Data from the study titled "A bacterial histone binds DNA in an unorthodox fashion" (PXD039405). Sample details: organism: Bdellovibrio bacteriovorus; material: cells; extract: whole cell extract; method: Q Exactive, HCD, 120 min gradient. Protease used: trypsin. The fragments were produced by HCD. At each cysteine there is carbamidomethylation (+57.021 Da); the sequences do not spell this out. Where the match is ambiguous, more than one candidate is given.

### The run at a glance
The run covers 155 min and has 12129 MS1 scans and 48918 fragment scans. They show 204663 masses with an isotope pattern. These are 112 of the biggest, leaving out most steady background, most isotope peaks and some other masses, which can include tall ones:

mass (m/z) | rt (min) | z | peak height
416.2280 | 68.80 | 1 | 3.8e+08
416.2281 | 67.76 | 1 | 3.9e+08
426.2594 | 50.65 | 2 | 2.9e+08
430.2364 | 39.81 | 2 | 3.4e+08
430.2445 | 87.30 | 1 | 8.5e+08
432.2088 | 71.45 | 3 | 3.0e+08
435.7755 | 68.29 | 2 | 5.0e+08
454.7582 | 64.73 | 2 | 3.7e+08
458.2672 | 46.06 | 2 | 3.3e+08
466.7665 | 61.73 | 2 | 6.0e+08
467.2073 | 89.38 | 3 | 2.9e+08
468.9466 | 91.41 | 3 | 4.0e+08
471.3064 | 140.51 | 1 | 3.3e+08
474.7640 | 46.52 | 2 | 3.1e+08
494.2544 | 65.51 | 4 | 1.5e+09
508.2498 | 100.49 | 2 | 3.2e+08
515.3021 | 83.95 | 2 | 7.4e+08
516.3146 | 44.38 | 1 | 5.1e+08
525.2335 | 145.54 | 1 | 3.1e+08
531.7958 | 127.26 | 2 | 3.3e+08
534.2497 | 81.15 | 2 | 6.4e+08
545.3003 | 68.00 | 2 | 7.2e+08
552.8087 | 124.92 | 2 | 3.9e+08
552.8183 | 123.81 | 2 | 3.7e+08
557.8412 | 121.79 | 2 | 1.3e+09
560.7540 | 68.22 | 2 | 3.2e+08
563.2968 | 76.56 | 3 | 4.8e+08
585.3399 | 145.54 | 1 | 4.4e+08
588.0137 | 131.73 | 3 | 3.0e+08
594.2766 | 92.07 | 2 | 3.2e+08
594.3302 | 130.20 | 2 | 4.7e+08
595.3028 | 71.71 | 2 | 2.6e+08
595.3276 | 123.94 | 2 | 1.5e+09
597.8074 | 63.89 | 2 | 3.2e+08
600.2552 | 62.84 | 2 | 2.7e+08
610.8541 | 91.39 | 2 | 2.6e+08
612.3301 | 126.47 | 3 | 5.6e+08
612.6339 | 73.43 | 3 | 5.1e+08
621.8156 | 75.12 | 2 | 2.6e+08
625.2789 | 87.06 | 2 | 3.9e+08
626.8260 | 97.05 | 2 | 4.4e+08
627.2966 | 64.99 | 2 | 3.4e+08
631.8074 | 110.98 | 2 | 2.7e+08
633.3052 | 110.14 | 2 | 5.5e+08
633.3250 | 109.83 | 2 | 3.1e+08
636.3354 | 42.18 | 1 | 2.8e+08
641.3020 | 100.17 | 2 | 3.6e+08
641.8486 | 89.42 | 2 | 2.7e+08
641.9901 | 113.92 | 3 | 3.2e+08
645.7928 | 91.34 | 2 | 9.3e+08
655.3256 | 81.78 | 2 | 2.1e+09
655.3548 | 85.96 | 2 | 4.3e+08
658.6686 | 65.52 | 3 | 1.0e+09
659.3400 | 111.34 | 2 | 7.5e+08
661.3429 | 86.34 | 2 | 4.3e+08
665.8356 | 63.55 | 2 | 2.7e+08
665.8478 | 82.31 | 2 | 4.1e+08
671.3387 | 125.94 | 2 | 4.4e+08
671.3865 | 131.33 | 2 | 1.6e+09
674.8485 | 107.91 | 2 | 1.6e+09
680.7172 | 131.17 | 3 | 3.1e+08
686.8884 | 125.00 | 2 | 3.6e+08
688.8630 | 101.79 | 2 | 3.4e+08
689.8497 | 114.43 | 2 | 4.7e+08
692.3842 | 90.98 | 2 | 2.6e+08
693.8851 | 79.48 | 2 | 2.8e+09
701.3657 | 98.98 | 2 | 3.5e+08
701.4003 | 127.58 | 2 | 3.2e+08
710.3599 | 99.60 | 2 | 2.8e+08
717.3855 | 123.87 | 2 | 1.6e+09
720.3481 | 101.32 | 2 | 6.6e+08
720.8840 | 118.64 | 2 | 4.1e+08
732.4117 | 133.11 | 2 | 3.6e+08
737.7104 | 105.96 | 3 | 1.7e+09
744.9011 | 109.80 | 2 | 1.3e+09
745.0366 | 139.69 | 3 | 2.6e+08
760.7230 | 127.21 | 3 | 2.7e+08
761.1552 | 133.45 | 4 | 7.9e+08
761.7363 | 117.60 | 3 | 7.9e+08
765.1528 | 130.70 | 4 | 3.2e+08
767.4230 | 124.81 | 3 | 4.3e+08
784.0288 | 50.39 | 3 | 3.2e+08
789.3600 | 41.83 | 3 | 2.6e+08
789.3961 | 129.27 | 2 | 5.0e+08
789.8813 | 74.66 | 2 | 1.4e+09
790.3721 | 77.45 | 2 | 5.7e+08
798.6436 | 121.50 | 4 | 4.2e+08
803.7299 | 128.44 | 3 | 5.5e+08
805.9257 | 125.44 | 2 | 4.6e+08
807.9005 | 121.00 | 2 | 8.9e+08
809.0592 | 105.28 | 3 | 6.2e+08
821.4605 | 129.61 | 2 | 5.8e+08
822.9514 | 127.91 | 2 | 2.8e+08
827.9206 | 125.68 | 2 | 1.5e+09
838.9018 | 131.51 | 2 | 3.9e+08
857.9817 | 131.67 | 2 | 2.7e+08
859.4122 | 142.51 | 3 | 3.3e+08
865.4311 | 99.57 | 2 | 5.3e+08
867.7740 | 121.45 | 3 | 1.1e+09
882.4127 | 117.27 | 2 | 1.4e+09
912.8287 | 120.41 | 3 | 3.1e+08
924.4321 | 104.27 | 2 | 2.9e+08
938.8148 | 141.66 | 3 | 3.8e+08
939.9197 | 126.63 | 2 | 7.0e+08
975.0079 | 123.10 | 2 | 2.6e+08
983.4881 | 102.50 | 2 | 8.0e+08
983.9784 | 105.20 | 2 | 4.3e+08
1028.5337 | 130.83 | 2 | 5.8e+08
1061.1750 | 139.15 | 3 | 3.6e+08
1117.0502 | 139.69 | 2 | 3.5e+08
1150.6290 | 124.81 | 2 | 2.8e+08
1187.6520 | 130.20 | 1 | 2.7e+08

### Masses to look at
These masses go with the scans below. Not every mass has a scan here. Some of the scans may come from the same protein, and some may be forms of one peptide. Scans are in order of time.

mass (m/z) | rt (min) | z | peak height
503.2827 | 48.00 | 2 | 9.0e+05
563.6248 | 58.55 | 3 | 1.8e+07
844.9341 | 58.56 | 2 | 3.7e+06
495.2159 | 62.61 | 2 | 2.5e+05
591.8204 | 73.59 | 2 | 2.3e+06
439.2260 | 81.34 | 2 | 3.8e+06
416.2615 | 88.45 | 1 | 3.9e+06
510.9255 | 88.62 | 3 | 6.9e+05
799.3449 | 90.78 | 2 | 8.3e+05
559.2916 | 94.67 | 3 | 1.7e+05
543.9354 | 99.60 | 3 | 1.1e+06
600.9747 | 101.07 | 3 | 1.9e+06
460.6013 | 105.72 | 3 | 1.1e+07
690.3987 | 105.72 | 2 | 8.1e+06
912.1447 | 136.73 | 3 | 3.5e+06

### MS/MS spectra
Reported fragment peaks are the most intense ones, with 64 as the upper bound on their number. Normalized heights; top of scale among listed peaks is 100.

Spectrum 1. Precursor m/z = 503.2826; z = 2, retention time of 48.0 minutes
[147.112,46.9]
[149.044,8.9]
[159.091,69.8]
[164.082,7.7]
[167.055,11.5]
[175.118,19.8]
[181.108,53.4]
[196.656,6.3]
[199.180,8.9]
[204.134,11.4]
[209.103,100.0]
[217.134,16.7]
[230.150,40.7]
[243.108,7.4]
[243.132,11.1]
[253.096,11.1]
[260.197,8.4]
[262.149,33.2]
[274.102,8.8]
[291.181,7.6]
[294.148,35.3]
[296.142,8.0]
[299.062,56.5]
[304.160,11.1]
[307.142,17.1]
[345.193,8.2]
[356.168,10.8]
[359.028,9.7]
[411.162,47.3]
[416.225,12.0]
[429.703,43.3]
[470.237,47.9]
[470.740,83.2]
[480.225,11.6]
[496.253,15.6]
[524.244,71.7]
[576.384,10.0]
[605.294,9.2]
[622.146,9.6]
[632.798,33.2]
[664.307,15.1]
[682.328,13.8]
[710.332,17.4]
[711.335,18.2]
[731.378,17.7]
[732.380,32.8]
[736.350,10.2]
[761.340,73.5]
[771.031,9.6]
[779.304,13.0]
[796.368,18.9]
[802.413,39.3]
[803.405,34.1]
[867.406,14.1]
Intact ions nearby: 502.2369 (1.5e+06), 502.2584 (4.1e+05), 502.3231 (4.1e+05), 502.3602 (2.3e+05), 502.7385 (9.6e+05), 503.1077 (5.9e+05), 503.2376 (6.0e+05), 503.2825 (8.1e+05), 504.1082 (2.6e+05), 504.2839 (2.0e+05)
Matched peaks: -
Assignment: unidentified

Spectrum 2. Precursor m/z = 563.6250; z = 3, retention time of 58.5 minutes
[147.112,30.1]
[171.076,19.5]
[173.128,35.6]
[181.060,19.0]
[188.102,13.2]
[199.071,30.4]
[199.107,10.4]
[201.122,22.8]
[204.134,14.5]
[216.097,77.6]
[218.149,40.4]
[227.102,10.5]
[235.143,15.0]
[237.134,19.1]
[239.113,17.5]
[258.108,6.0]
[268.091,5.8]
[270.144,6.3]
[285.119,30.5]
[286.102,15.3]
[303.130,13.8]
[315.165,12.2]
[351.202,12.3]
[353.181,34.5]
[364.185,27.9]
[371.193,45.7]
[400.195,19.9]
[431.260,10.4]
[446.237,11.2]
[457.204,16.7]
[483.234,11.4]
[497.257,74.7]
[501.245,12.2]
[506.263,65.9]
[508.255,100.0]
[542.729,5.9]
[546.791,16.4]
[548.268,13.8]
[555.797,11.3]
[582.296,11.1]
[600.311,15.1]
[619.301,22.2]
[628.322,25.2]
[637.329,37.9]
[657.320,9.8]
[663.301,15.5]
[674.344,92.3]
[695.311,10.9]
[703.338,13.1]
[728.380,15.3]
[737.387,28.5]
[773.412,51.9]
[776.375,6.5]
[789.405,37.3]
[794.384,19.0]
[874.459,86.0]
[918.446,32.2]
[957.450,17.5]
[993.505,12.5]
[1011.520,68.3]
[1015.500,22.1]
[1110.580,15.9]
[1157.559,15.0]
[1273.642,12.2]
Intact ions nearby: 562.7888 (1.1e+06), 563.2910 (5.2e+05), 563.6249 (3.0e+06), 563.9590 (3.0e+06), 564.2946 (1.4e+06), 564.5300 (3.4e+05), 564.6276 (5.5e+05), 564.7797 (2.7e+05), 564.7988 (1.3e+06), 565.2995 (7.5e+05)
Matched peaks:
mz,ion
147.112,y1
218.149,y2
431.260,y4
674.344,y7
773.412,y8
874.459,y9
1011.520,y10
506.263,y10^2
1110.580,y11
555.797,y11^2
1273.642,y12
637.329,y12^2
737.387,y14^2
216.097,b2
303.130,b3
201.122,y2-NH3
657.320,y7-NH3
993.505,y10-H2O
497.257,y10-H2O^2
546.791,y11-H2O^2
628.322,y12-H2O^2
728.380,y14-H2O^2
199.071,b2-NH3
285.119,b3-H2O
286.102,b3-NH3
188.102,a2
237.134,int. VH
239.113,int. HT
315.165,int. NSI
364.185,int. SIY
400.195,int. YVH
501.245,int. YVHT
Assignment: TNSIYVHTVGGENVAK
Confidence in the match: high, 99%
Close rivals: n/a
Source protein: Pyruvate kinase (pykA, Q6MLB5)

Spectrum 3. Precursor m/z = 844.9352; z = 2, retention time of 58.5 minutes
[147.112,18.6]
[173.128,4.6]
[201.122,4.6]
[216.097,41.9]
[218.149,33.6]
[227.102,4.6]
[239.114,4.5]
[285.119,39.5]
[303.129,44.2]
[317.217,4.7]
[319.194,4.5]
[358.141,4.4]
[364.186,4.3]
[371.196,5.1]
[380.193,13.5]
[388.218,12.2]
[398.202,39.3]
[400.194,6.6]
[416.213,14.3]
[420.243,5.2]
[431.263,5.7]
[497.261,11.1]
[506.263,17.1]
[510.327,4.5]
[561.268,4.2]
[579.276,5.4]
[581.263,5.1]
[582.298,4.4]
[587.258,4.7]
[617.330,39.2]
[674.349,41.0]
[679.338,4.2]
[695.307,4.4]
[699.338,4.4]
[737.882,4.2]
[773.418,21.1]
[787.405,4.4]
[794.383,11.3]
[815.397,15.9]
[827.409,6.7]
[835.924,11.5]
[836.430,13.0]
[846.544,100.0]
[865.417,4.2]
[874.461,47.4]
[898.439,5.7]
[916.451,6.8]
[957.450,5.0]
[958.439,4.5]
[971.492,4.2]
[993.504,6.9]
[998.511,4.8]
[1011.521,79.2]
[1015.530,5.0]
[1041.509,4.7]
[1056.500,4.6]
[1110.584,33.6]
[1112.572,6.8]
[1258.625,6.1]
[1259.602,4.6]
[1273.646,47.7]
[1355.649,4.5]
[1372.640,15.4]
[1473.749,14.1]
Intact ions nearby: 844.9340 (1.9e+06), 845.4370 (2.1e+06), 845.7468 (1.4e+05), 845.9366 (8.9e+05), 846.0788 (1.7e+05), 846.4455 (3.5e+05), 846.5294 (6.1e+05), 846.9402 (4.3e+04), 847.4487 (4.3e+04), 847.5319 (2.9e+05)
Same neutral mass as scan 2, in a different charge state and at about the same time. Recurring here: scan 2's y4, y7, y8, y9, y10, y10^2, y11 and y12.
Matched peaks:
mz,ion
147.112,y1
218.149,y2
317.217,y3
431.263,y4
617.330,y6
674.349,y7
773.418,y8
874.461,y9
1011.521,y10
506.263,y10^2
1110.584,y11
1273.646,y12
1473.749,y14
216.097,b2
303.129,b3
416.213,b4
579.276,b5
815.397,b7
916.451,b8
1015.530,b9
1372.640,b13
201.122,y2-NH3
993.504,y10-H2O
497.261,y10-H2O^2
285.119,b3-H2O
398.202,b4-H2O
561.268,b5-H2O
898.439,b8-H2O
388.218,a4
787.405,a7
835.924,precursor-H2O^2
836.430,precursor-NH3^2
239.114,int. HT
364.186,int. SIY
400.194,int. YVH
Assignment: TNSIYVHTVGGENVAK
Confidence in the match: high, 99%
Close rivals: n/a
Source protein: Pyruvate kinase (pykA, Q6MLB5)

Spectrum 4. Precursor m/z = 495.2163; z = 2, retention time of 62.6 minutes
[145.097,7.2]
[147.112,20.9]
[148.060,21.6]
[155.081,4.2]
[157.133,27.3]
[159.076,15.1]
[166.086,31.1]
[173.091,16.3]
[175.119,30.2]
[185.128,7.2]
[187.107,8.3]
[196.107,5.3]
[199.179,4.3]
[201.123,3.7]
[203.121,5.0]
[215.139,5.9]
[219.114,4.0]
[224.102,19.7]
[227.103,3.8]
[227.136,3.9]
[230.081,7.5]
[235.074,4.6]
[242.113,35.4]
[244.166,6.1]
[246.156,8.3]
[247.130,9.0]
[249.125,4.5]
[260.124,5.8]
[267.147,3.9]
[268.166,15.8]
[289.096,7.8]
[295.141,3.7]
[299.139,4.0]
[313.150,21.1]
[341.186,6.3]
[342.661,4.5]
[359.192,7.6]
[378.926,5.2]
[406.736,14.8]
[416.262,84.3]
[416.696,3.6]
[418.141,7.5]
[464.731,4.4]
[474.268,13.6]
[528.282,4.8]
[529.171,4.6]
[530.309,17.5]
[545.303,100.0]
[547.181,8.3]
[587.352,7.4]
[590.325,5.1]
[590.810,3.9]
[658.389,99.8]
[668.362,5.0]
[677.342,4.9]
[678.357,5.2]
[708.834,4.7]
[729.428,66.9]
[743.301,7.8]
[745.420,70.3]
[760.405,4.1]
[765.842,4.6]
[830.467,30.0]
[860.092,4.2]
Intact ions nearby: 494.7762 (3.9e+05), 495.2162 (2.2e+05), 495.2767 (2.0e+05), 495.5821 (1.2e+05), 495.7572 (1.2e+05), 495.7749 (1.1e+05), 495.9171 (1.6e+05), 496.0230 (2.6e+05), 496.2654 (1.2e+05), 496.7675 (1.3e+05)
Matched peaks:
mz,ion
148.060,y1
247.130,y2
289.096,b2
418.141,b3
547.181,b4
743.301,b6
529.171,b4-H2O
Assignment: CQEEPVVE
Confidence in the match: fairly high, 90%
Close rivals: n/a
Source protein: Pyruvate kinase (pykA, Q6MLB5)

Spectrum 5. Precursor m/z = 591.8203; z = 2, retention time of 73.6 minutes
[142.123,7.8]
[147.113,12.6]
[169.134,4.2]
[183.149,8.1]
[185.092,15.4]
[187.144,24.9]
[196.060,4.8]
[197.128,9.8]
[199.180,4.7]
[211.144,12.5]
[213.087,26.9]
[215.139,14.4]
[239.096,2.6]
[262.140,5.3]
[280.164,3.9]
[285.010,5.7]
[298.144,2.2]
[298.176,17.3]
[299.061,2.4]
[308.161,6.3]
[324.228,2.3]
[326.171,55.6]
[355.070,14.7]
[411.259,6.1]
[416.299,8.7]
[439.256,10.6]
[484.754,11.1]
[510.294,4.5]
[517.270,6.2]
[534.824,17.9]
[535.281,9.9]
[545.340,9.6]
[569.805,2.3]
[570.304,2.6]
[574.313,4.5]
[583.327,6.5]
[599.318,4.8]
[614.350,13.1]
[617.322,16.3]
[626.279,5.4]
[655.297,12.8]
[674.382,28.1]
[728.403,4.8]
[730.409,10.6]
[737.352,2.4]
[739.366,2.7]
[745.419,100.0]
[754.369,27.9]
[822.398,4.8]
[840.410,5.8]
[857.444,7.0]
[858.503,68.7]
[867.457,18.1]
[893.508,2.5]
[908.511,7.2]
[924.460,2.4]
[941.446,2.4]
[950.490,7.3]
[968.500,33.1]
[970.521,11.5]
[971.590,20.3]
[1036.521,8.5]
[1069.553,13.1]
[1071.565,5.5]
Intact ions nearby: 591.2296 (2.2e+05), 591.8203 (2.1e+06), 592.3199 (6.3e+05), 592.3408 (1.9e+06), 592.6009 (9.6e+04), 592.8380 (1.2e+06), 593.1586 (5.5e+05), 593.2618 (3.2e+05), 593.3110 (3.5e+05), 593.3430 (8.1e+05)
Matched peaks: -
Assignment: not identified

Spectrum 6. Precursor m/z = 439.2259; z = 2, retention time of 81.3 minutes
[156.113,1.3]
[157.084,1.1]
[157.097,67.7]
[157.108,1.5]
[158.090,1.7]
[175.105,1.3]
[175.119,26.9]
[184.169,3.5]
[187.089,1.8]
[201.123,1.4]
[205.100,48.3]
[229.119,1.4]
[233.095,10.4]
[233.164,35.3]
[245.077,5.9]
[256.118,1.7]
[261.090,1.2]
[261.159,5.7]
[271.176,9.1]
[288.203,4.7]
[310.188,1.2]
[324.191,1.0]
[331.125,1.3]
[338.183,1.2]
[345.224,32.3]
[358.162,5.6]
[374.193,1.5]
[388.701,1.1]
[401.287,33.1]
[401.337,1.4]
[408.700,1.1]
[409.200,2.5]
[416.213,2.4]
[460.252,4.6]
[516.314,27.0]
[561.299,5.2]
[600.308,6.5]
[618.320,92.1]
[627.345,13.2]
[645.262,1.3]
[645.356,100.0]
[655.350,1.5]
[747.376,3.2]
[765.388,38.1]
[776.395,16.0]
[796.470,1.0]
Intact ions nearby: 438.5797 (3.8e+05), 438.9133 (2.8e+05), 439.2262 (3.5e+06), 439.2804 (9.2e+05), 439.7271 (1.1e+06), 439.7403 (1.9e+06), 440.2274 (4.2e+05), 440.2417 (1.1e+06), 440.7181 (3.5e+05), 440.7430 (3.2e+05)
Matched peaks:
mz,ion
175.119,y1
288.203,y2
401.287,y3
516.314,y4
645.356,y5
776.395,y6
388.701,y6^2
233.095,b2
157.108,y1-H2O
158.090,y1-NH3
271.176,y2-NH3
627.345,y5-H2O
205.100,a2
201.123,int. DI-CO
229.119,int. DI
245.077,int. ED
261.090,int. ME
358.162,int. EDI
Assignment: TMEDILR
Confidence in the match: high, 99%
Close rivals: n/a
Source protein: Pyruvate kinase (pykA, Q6MLB5)
Probable second peptide in the scan: LFGTDGIR, charge 2, m/z 439.74; its peaks: b2 261.159, y3 345.224, y4 460.252, y5 561.299, y6 618.320, y7 765.388

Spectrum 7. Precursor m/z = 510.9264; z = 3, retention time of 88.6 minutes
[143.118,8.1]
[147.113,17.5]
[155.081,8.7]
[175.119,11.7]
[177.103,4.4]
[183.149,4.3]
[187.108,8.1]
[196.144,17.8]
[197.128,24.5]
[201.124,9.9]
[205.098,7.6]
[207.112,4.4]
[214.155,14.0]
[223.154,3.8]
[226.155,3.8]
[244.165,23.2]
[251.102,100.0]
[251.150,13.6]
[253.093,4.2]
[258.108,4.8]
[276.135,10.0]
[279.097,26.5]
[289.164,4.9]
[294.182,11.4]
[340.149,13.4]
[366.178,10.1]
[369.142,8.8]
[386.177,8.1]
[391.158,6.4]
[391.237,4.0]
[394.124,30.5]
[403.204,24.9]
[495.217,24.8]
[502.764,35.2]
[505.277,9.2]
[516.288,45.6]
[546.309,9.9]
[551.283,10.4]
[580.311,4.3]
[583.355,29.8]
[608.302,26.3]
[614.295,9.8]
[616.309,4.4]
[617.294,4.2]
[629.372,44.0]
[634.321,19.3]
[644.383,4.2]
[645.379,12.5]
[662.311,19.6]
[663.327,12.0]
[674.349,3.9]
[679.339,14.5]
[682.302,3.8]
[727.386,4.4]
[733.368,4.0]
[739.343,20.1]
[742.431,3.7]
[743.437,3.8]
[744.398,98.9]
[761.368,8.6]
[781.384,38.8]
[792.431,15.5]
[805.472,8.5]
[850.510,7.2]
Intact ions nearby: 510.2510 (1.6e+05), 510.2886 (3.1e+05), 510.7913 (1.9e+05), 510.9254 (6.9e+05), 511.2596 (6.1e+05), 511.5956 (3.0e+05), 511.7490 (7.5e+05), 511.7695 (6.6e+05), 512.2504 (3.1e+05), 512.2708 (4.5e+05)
Matched peaks:
mz,ion
147.113,y1
294.182,y2
551.283,y4
679.339,y5
792.431,y6
251.150,b2
366.178,b3
495.217,b4
608.302,b5
739.343,b6
662.311,y5-NH3
223.154,a2
580.311,a5
Assignment: LHDELMLQEQFK
Confidence in the match: high, 99%
Close rivals: n/a
Source protein: Glutathione-regulated K+ efflux antiporter (Bd0658, Q6MQ29)
Probable second peptide in the scan: DYDLLNNR, charge 2, m/z 511.75; its peaks: y1 175.119, b2 279.097, y2 289.164, b3 394.124, y3 403.204, y4 516.288, y5 629.372, y6 744.398

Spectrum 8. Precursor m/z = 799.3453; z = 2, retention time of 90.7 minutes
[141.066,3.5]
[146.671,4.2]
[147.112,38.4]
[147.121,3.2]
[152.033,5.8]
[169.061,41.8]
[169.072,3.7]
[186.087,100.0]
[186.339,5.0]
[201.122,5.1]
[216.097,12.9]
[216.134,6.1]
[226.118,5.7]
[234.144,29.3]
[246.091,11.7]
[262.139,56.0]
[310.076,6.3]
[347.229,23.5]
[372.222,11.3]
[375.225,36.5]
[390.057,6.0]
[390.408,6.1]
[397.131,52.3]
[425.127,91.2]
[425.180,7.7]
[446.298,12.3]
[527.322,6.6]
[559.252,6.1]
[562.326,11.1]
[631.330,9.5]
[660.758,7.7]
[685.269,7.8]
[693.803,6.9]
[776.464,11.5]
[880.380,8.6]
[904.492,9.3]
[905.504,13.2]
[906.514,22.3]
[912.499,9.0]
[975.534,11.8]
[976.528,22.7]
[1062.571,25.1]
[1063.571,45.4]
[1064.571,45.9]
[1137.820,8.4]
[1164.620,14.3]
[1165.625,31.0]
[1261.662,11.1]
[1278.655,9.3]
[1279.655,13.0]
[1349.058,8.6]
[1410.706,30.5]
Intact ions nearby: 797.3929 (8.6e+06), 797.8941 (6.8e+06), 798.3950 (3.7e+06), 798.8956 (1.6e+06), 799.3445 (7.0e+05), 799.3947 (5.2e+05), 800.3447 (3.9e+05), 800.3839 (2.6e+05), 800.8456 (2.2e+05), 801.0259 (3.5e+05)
Matched peaks: -
Assignment: none found

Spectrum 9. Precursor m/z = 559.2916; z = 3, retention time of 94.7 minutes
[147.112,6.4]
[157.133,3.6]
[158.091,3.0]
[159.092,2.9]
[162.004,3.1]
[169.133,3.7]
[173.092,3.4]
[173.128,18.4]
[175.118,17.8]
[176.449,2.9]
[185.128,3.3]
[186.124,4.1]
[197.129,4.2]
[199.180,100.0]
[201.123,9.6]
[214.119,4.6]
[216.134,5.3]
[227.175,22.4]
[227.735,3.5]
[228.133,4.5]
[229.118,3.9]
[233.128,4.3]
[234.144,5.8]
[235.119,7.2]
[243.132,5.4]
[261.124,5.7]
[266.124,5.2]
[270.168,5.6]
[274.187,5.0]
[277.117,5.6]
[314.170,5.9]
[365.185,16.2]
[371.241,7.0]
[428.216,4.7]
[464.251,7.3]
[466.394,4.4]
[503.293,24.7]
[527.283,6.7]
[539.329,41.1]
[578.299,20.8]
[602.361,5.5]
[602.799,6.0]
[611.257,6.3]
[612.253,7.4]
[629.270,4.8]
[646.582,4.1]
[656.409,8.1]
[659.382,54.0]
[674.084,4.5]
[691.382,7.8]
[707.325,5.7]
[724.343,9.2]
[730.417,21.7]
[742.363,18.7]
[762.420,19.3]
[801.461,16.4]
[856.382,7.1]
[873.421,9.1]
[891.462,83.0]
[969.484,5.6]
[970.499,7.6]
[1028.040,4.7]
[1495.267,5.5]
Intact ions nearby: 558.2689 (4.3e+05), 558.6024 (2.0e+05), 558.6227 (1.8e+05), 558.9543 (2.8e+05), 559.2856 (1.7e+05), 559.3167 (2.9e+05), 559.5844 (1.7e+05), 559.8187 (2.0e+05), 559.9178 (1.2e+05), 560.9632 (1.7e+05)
Matched peaks:
mz,ion
175.118,y1
274.187,y2
503.293,y4
602.361,y5
659.382,y6
730.417,y7
801.461,y8
266.124,b2
629.270,b5
158.091,y1-NH3
611.257,b5-H2O
724.343,b6-H2O
228.133,int. AGV
Assignment: QHTFDLMAAGVTQVR picked at isotope +2
Confidence in the match: fairly high, 90%
Close rivals: n/a
Source protein: Glutathione-regulated K+ efflux antiporter (Bd0658, Q6MQ29)

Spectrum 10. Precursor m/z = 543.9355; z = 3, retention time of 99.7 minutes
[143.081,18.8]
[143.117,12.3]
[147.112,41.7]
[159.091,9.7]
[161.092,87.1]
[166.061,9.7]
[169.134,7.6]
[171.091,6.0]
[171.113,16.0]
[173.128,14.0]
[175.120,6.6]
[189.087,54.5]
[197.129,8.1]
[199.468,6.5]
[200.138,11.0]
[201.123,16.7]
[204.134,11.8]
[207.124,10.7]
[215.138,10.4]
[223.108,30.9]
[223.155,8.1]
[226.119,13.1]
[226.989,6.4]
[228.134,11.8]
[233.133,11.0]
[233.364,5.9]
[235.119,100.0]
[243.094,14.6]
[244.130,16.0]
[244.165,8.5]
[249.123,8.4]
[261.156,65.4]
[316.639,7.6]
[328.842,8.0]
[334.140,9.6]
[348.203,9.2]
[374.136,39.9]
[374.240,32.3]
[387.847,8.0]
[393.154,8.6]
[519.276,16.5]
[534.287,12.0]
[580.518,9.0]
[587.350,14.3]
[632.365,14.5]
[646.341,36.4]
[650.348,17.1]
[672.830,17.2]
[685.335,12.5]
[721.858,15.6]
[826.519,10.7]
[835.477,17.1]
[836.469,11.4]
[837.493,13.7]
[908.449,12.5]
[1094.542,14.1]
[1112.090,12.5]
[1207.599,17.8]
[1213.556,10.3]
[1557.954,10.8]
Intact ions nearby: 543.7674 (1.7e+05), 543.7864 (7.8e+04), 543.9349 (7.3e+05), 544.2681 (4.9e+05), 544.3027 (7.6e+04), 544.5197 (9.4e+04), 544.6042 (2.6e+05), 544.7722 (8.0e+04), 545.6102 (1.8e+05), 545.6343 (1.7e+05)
Matched peaks:
mz,ion
147.112,y1
261.156,y2
374.240,y3
650.348,y5
908.449,y7
1207.599,y9
672.830,y10^2
189.087,b2
685.335,b11^2
244.130,y2-NH3
161.092,a2
348.203,int. PHL
159.091,W immonium
Assignment: TSPHLWEEEFLNK
Confidence in the match: high, 99%
Close rivals: n/a
Source protein: MnmC-like methyltransferase domain-containing protein (Bd1986, Q6MLM1)

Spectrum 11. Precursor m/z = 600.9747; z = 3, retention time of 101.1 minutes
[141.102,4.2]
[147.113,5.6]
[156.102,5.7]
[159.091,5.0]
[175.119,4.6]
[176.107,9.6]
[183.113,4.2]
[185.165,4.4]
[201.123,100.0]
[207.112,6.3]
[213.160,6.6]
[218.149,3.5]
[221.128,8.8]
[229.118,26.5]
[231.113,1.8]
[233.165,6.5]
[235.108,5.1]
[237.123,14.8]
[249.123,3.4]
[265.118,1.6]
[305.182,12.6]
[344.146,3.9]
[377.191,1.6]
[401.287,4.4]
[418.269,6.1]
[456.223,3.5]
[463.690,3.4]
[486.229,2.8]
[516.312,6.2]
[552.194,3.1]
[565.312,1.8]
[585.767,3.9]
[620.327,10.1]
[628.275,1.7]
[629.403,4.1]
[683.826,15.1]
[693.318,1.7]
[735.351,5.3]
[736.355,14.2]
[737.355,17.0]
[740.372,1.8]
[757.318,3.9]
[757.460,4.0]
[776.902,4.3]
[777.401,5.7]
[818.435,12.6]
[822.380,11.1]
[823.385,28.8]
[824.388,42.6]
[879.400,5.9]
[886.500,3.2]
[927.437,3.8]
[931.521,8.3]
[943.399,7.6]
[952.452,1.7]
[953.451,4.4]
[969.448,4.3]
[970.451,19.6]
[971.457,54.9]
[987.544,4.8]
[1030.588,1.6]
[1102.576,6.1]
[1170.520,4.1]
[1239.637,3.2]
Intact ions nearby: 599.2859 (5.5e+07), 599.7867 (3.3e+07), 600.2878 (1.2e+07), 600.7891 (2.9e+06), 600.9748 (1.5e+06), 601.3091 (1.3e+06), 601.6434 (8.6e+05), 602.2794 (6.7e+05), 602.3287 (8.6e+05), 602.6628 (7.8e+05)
Matched peaks:
mz,ion
175.119,y1
401.287,y3
516.312,y4
629.403,y5
757.460,y6
886.500,y7
987.544,y8
1102.576,y9
1239.637,y10
620.327,y10^2
776.902,y13^2
249.123,b2
231.113,b2-H2O
221.128,a2
777.401,y13^2 13C
Assignment: FTAIEHDTEQIDLLR
Confidence in the match: fairly high, 90%
Close rivals: n/a
Source protein: Glutathione-regulated K+ efflux antiporter (Bd0658, Q6MQ29)

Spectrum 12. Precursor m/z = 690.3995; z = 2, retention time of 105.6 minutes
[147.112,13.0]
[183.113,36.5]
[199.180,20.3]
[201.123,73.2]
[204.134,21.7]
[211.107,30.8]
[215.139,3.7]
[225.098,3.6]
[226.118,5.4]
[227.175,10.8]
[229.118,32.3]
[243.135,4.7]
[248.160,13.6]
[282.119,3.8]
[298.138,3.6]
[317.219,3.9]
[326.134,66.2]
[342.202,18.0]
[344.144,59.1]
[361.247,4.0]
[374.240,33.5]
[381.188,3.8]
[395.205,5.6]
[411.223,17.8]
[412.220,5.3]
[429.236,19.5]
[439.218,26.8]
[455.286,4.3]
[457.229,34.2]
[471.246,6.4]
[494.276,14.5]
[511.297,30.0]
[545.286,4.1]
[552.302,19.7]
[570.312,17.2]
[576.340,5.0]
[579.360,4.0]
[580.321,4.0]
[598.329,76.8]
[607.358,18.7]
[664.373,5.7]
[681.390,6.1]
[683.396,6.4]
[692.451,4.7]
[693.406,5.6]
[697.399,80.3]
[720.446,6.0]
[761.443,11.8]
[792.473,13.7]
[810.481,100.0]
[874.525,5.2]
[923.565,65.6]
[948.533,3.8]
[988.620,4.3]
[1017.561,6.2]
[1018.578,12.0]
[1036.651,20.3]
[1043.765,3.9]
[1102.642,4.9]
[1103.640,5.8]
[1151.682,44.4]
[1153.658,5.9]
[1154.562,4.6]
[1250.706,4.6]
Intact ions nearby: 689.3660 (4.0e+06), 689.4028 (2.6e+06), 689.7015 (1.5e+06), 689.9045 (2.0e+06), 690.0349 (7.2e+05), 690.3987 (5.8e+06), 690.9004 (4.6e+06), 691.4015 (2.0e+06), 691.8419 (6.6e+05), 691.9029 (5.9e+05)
Matched peaks:
mz,ion
147.112,y1
204.134,y2
317.219,y3
374.240,y4
511.297,y5
598.329,y6
697.399,y7
810.481,y8
923.565,y9
1036.651,y10
1151.682,y11
576.340,y11^2
229.118,b2
344.144,b3
457.229,b4
570.312,b5
683.396,b6
494.276,y5-NH3
580.321,y6-H2O
792.473,y8-H2O
211.107,b2-H2O
326.134,b3-H2O
439.218,b4-H2O
552.302,b5-H2O
201.123,a2
429.236,a4
681.390,precursor-H2O^2
199.180,int. LL-CO
225.098,int. SH
227.175,int. LL
282.119,int. SHG
342.202,int. DLL
381.188,int. VSHG
395.205,int. SHGL
455.286,int. DLLL
Assignment: EVDLLLVSHGLGK
Confidence in the match: high, 99%
Close rivals: n/a
Source protein: Pyruvate kinase (pykA, Q6MLB5)
Probable second peptide in the scan: KFDILTEGIITK, charge 2, m/z 689.40; its peaks: y2 248.160, y3 361.247, y7 761.443, y8 874.525, b9 1017.561

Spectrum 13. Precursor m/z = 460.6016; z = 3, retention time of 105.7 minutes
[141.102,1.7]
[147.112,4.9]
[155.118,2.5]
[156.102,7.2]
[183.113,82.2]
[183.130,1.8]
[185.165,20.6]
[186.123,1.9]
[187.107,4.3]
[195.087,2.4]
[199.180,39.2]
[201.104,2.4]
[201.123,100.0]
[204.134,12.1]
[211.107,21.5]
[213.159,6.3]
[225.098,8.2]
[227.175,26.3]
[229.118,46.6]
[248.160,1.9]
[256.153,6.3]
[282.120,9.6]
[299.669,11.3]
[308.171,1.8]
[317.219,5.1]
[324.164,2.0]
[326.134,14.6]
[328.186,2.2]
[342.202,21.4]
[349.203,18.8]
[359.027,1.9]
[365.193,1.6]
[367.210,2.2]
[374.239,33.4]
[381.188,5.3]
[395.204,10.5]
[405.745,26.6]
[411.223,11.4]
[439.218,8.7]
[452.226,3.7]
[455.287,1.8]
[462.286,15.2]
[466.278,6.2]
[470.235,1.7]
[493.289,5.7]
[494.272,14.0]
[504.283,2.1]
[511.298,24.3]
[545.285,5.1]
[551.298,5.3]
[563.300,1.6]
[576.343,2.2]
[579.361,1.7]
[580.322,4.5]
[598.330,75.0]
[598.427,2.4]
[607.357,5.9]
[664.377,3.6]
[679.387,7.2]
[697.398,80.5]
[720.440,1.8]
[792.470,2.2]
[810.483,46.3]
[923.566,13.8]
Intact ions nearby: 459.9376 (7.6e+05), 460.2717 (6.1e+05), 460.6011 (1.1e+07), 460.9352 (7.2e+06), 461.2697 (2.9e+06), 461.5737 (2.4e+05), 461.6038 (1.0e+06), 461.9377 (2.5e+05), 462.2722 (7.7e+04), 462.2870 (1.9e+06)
Same neutral mass as scan 12, at another charge and at about the same time. Recurring here: that scan's y3, y4, y5, y6, y7, y8, y9 and y11^2.
Matched peaks:
mz,ion
147.112,y1
204.134,y2
317.219,y3
374.239,y4
511.298,y5
256.153,y5^2
598.330,y6
299.669,y6^2
697.398,y7
349.203,y7^2
810.483,y8
405.745,y8^2
923.566,y9
462.286,y9^2
576.343,y11^2
229.118,b2
186.123,y2-H2O
187.107,y2-NH3
494.272,y5-NH3
580.322,y6-H2O
679.387,y7-H2O
792.470,y8-H2O
211.107,b2-H2O
326.134,b3-H2O
439.218,b4-H2O
201.123,a2
185.165,int. LV-CO
195.087,int. HG
199.180,int. LL-CO
213.159,int. LV
225.098,int. SH
227.175,int. LL
282.120,int. SHG
308.171,int. HGL
324.164,int. VSH
328.186,int. VDL
342.202,int. DLL
365.193,int. HGLG
381.188,int. VSHG
395.204,int. SHGL
455.287,int. DLLL
Assignment: EVDLLLVSHGLGK
Confidence in the match: high, 99%
Close rivals: n/a
Source protein: Pyruvate kinase (pykA, Q6MLB5)

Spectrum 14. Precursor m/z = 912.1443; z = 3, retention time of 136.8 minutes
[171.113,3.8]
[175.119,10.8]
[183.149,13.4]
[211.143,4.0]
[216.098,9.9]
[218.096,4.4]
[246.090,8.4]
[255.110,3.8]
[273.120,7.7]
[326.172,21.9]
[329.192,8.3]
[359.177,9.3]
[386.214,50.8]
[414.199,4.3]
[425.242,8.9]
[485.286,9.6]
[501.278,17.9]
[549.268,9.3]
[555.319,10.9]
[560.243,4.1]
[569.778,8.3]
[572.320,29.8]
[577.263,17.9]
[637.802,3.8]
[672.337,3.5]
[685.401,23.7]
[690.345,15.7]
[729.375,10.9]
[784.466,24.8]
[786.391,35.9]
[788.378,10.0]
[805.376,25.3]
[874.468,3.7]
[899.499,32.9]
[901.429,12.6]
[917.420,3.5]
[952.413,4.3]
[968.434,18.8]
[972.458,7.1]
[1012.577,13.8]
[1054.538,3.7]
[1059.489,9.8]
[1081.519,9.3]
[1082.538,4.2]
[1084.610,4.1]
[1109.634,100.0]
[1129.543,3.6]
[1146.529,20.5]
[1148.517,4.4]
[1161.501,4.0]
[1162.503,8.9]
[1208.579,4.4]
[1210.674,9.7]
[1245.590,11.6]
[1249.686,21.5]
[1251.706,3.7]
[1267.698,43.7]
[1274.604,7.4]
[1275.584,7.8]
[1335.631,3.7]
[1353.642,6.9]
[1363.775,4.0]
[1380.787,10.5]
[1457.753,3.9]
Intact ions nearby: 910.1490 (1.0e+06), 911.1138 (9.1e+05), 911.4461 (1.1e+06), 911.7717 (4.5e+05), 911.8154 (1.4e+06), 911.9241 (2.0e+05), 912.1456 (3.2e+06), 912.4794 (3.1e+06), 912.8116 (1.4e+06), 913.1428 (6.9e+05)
Matched peaks: -
Assignment: unassigned
Several fragments fit a peptide of similar m/z: NMITGAAQMDGAILVVSSADGPMPQTR, charge 3, m/z 911.11; its peaks: y1 175.119, b2 246.090, b3 359.177, y4 501.278, y6 729.375, y7 786.391, y9 972.458, y10 1059.489, b12 1161.501, y12 1245.590

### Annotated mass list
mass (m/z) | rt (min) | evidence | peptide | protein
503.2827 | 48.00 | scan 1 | unlabelled | -
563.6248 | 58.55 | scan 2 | TNSIYVHTVGGENVAK | pykA
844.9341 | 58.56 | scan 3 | TNSIYVHTVGGENVAK | pykA
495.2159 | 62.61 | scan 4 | CQEEPVVE | pykA
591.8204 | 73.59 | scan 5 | unlabelled | -
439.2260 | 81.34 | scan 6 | TMEDILR | pykA
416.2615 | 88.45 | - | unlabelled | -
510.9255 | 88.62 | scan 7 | LHDELMLQEQFK | Glutathione-regulated K+ efflux antiporter (Q6MQ29)
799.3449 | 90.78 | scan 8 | unlabelled | -
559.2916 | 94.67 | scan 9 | QHTFDLMAAGVTQVR picked at isotope +2 | Glutathione-regulated K+ efflux antiporter (Q6MQ29)
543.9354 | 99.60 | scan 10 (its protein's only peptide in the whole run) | TSPHLWEEEFLNK | MnmC-like methyltransferase domain-containing protein (Q6MLM1) (rests on one peptide)
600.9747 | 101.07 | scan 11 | FTAIEHDTEQIDLLR | Glutathione-regulated K+ efflux antiporter (Q6MQ29)
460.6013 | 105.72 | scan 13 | EVDLLLVSHGLGK | pykA
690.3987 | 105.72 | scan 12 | EVDLLLVSHGLGK | pykA
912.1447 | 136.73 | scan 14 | unlabelled | -

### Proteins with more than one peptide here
- Scans 2, 3, 4, 6, 12 and 13: 4 peptides of Pyruvate kinase (pykA, Q6MLB5). These scans cover residues 425-444, 463-478 and 488-495 of its 495 residues.
- Scans 7, 9 and 11: 3 peptides of Glutathione-regulated K+ efflux antiporter (Bd0658, Q6MQ29). These scans cover residues 473-487, 549-563 and 597-608 of its 650 residues.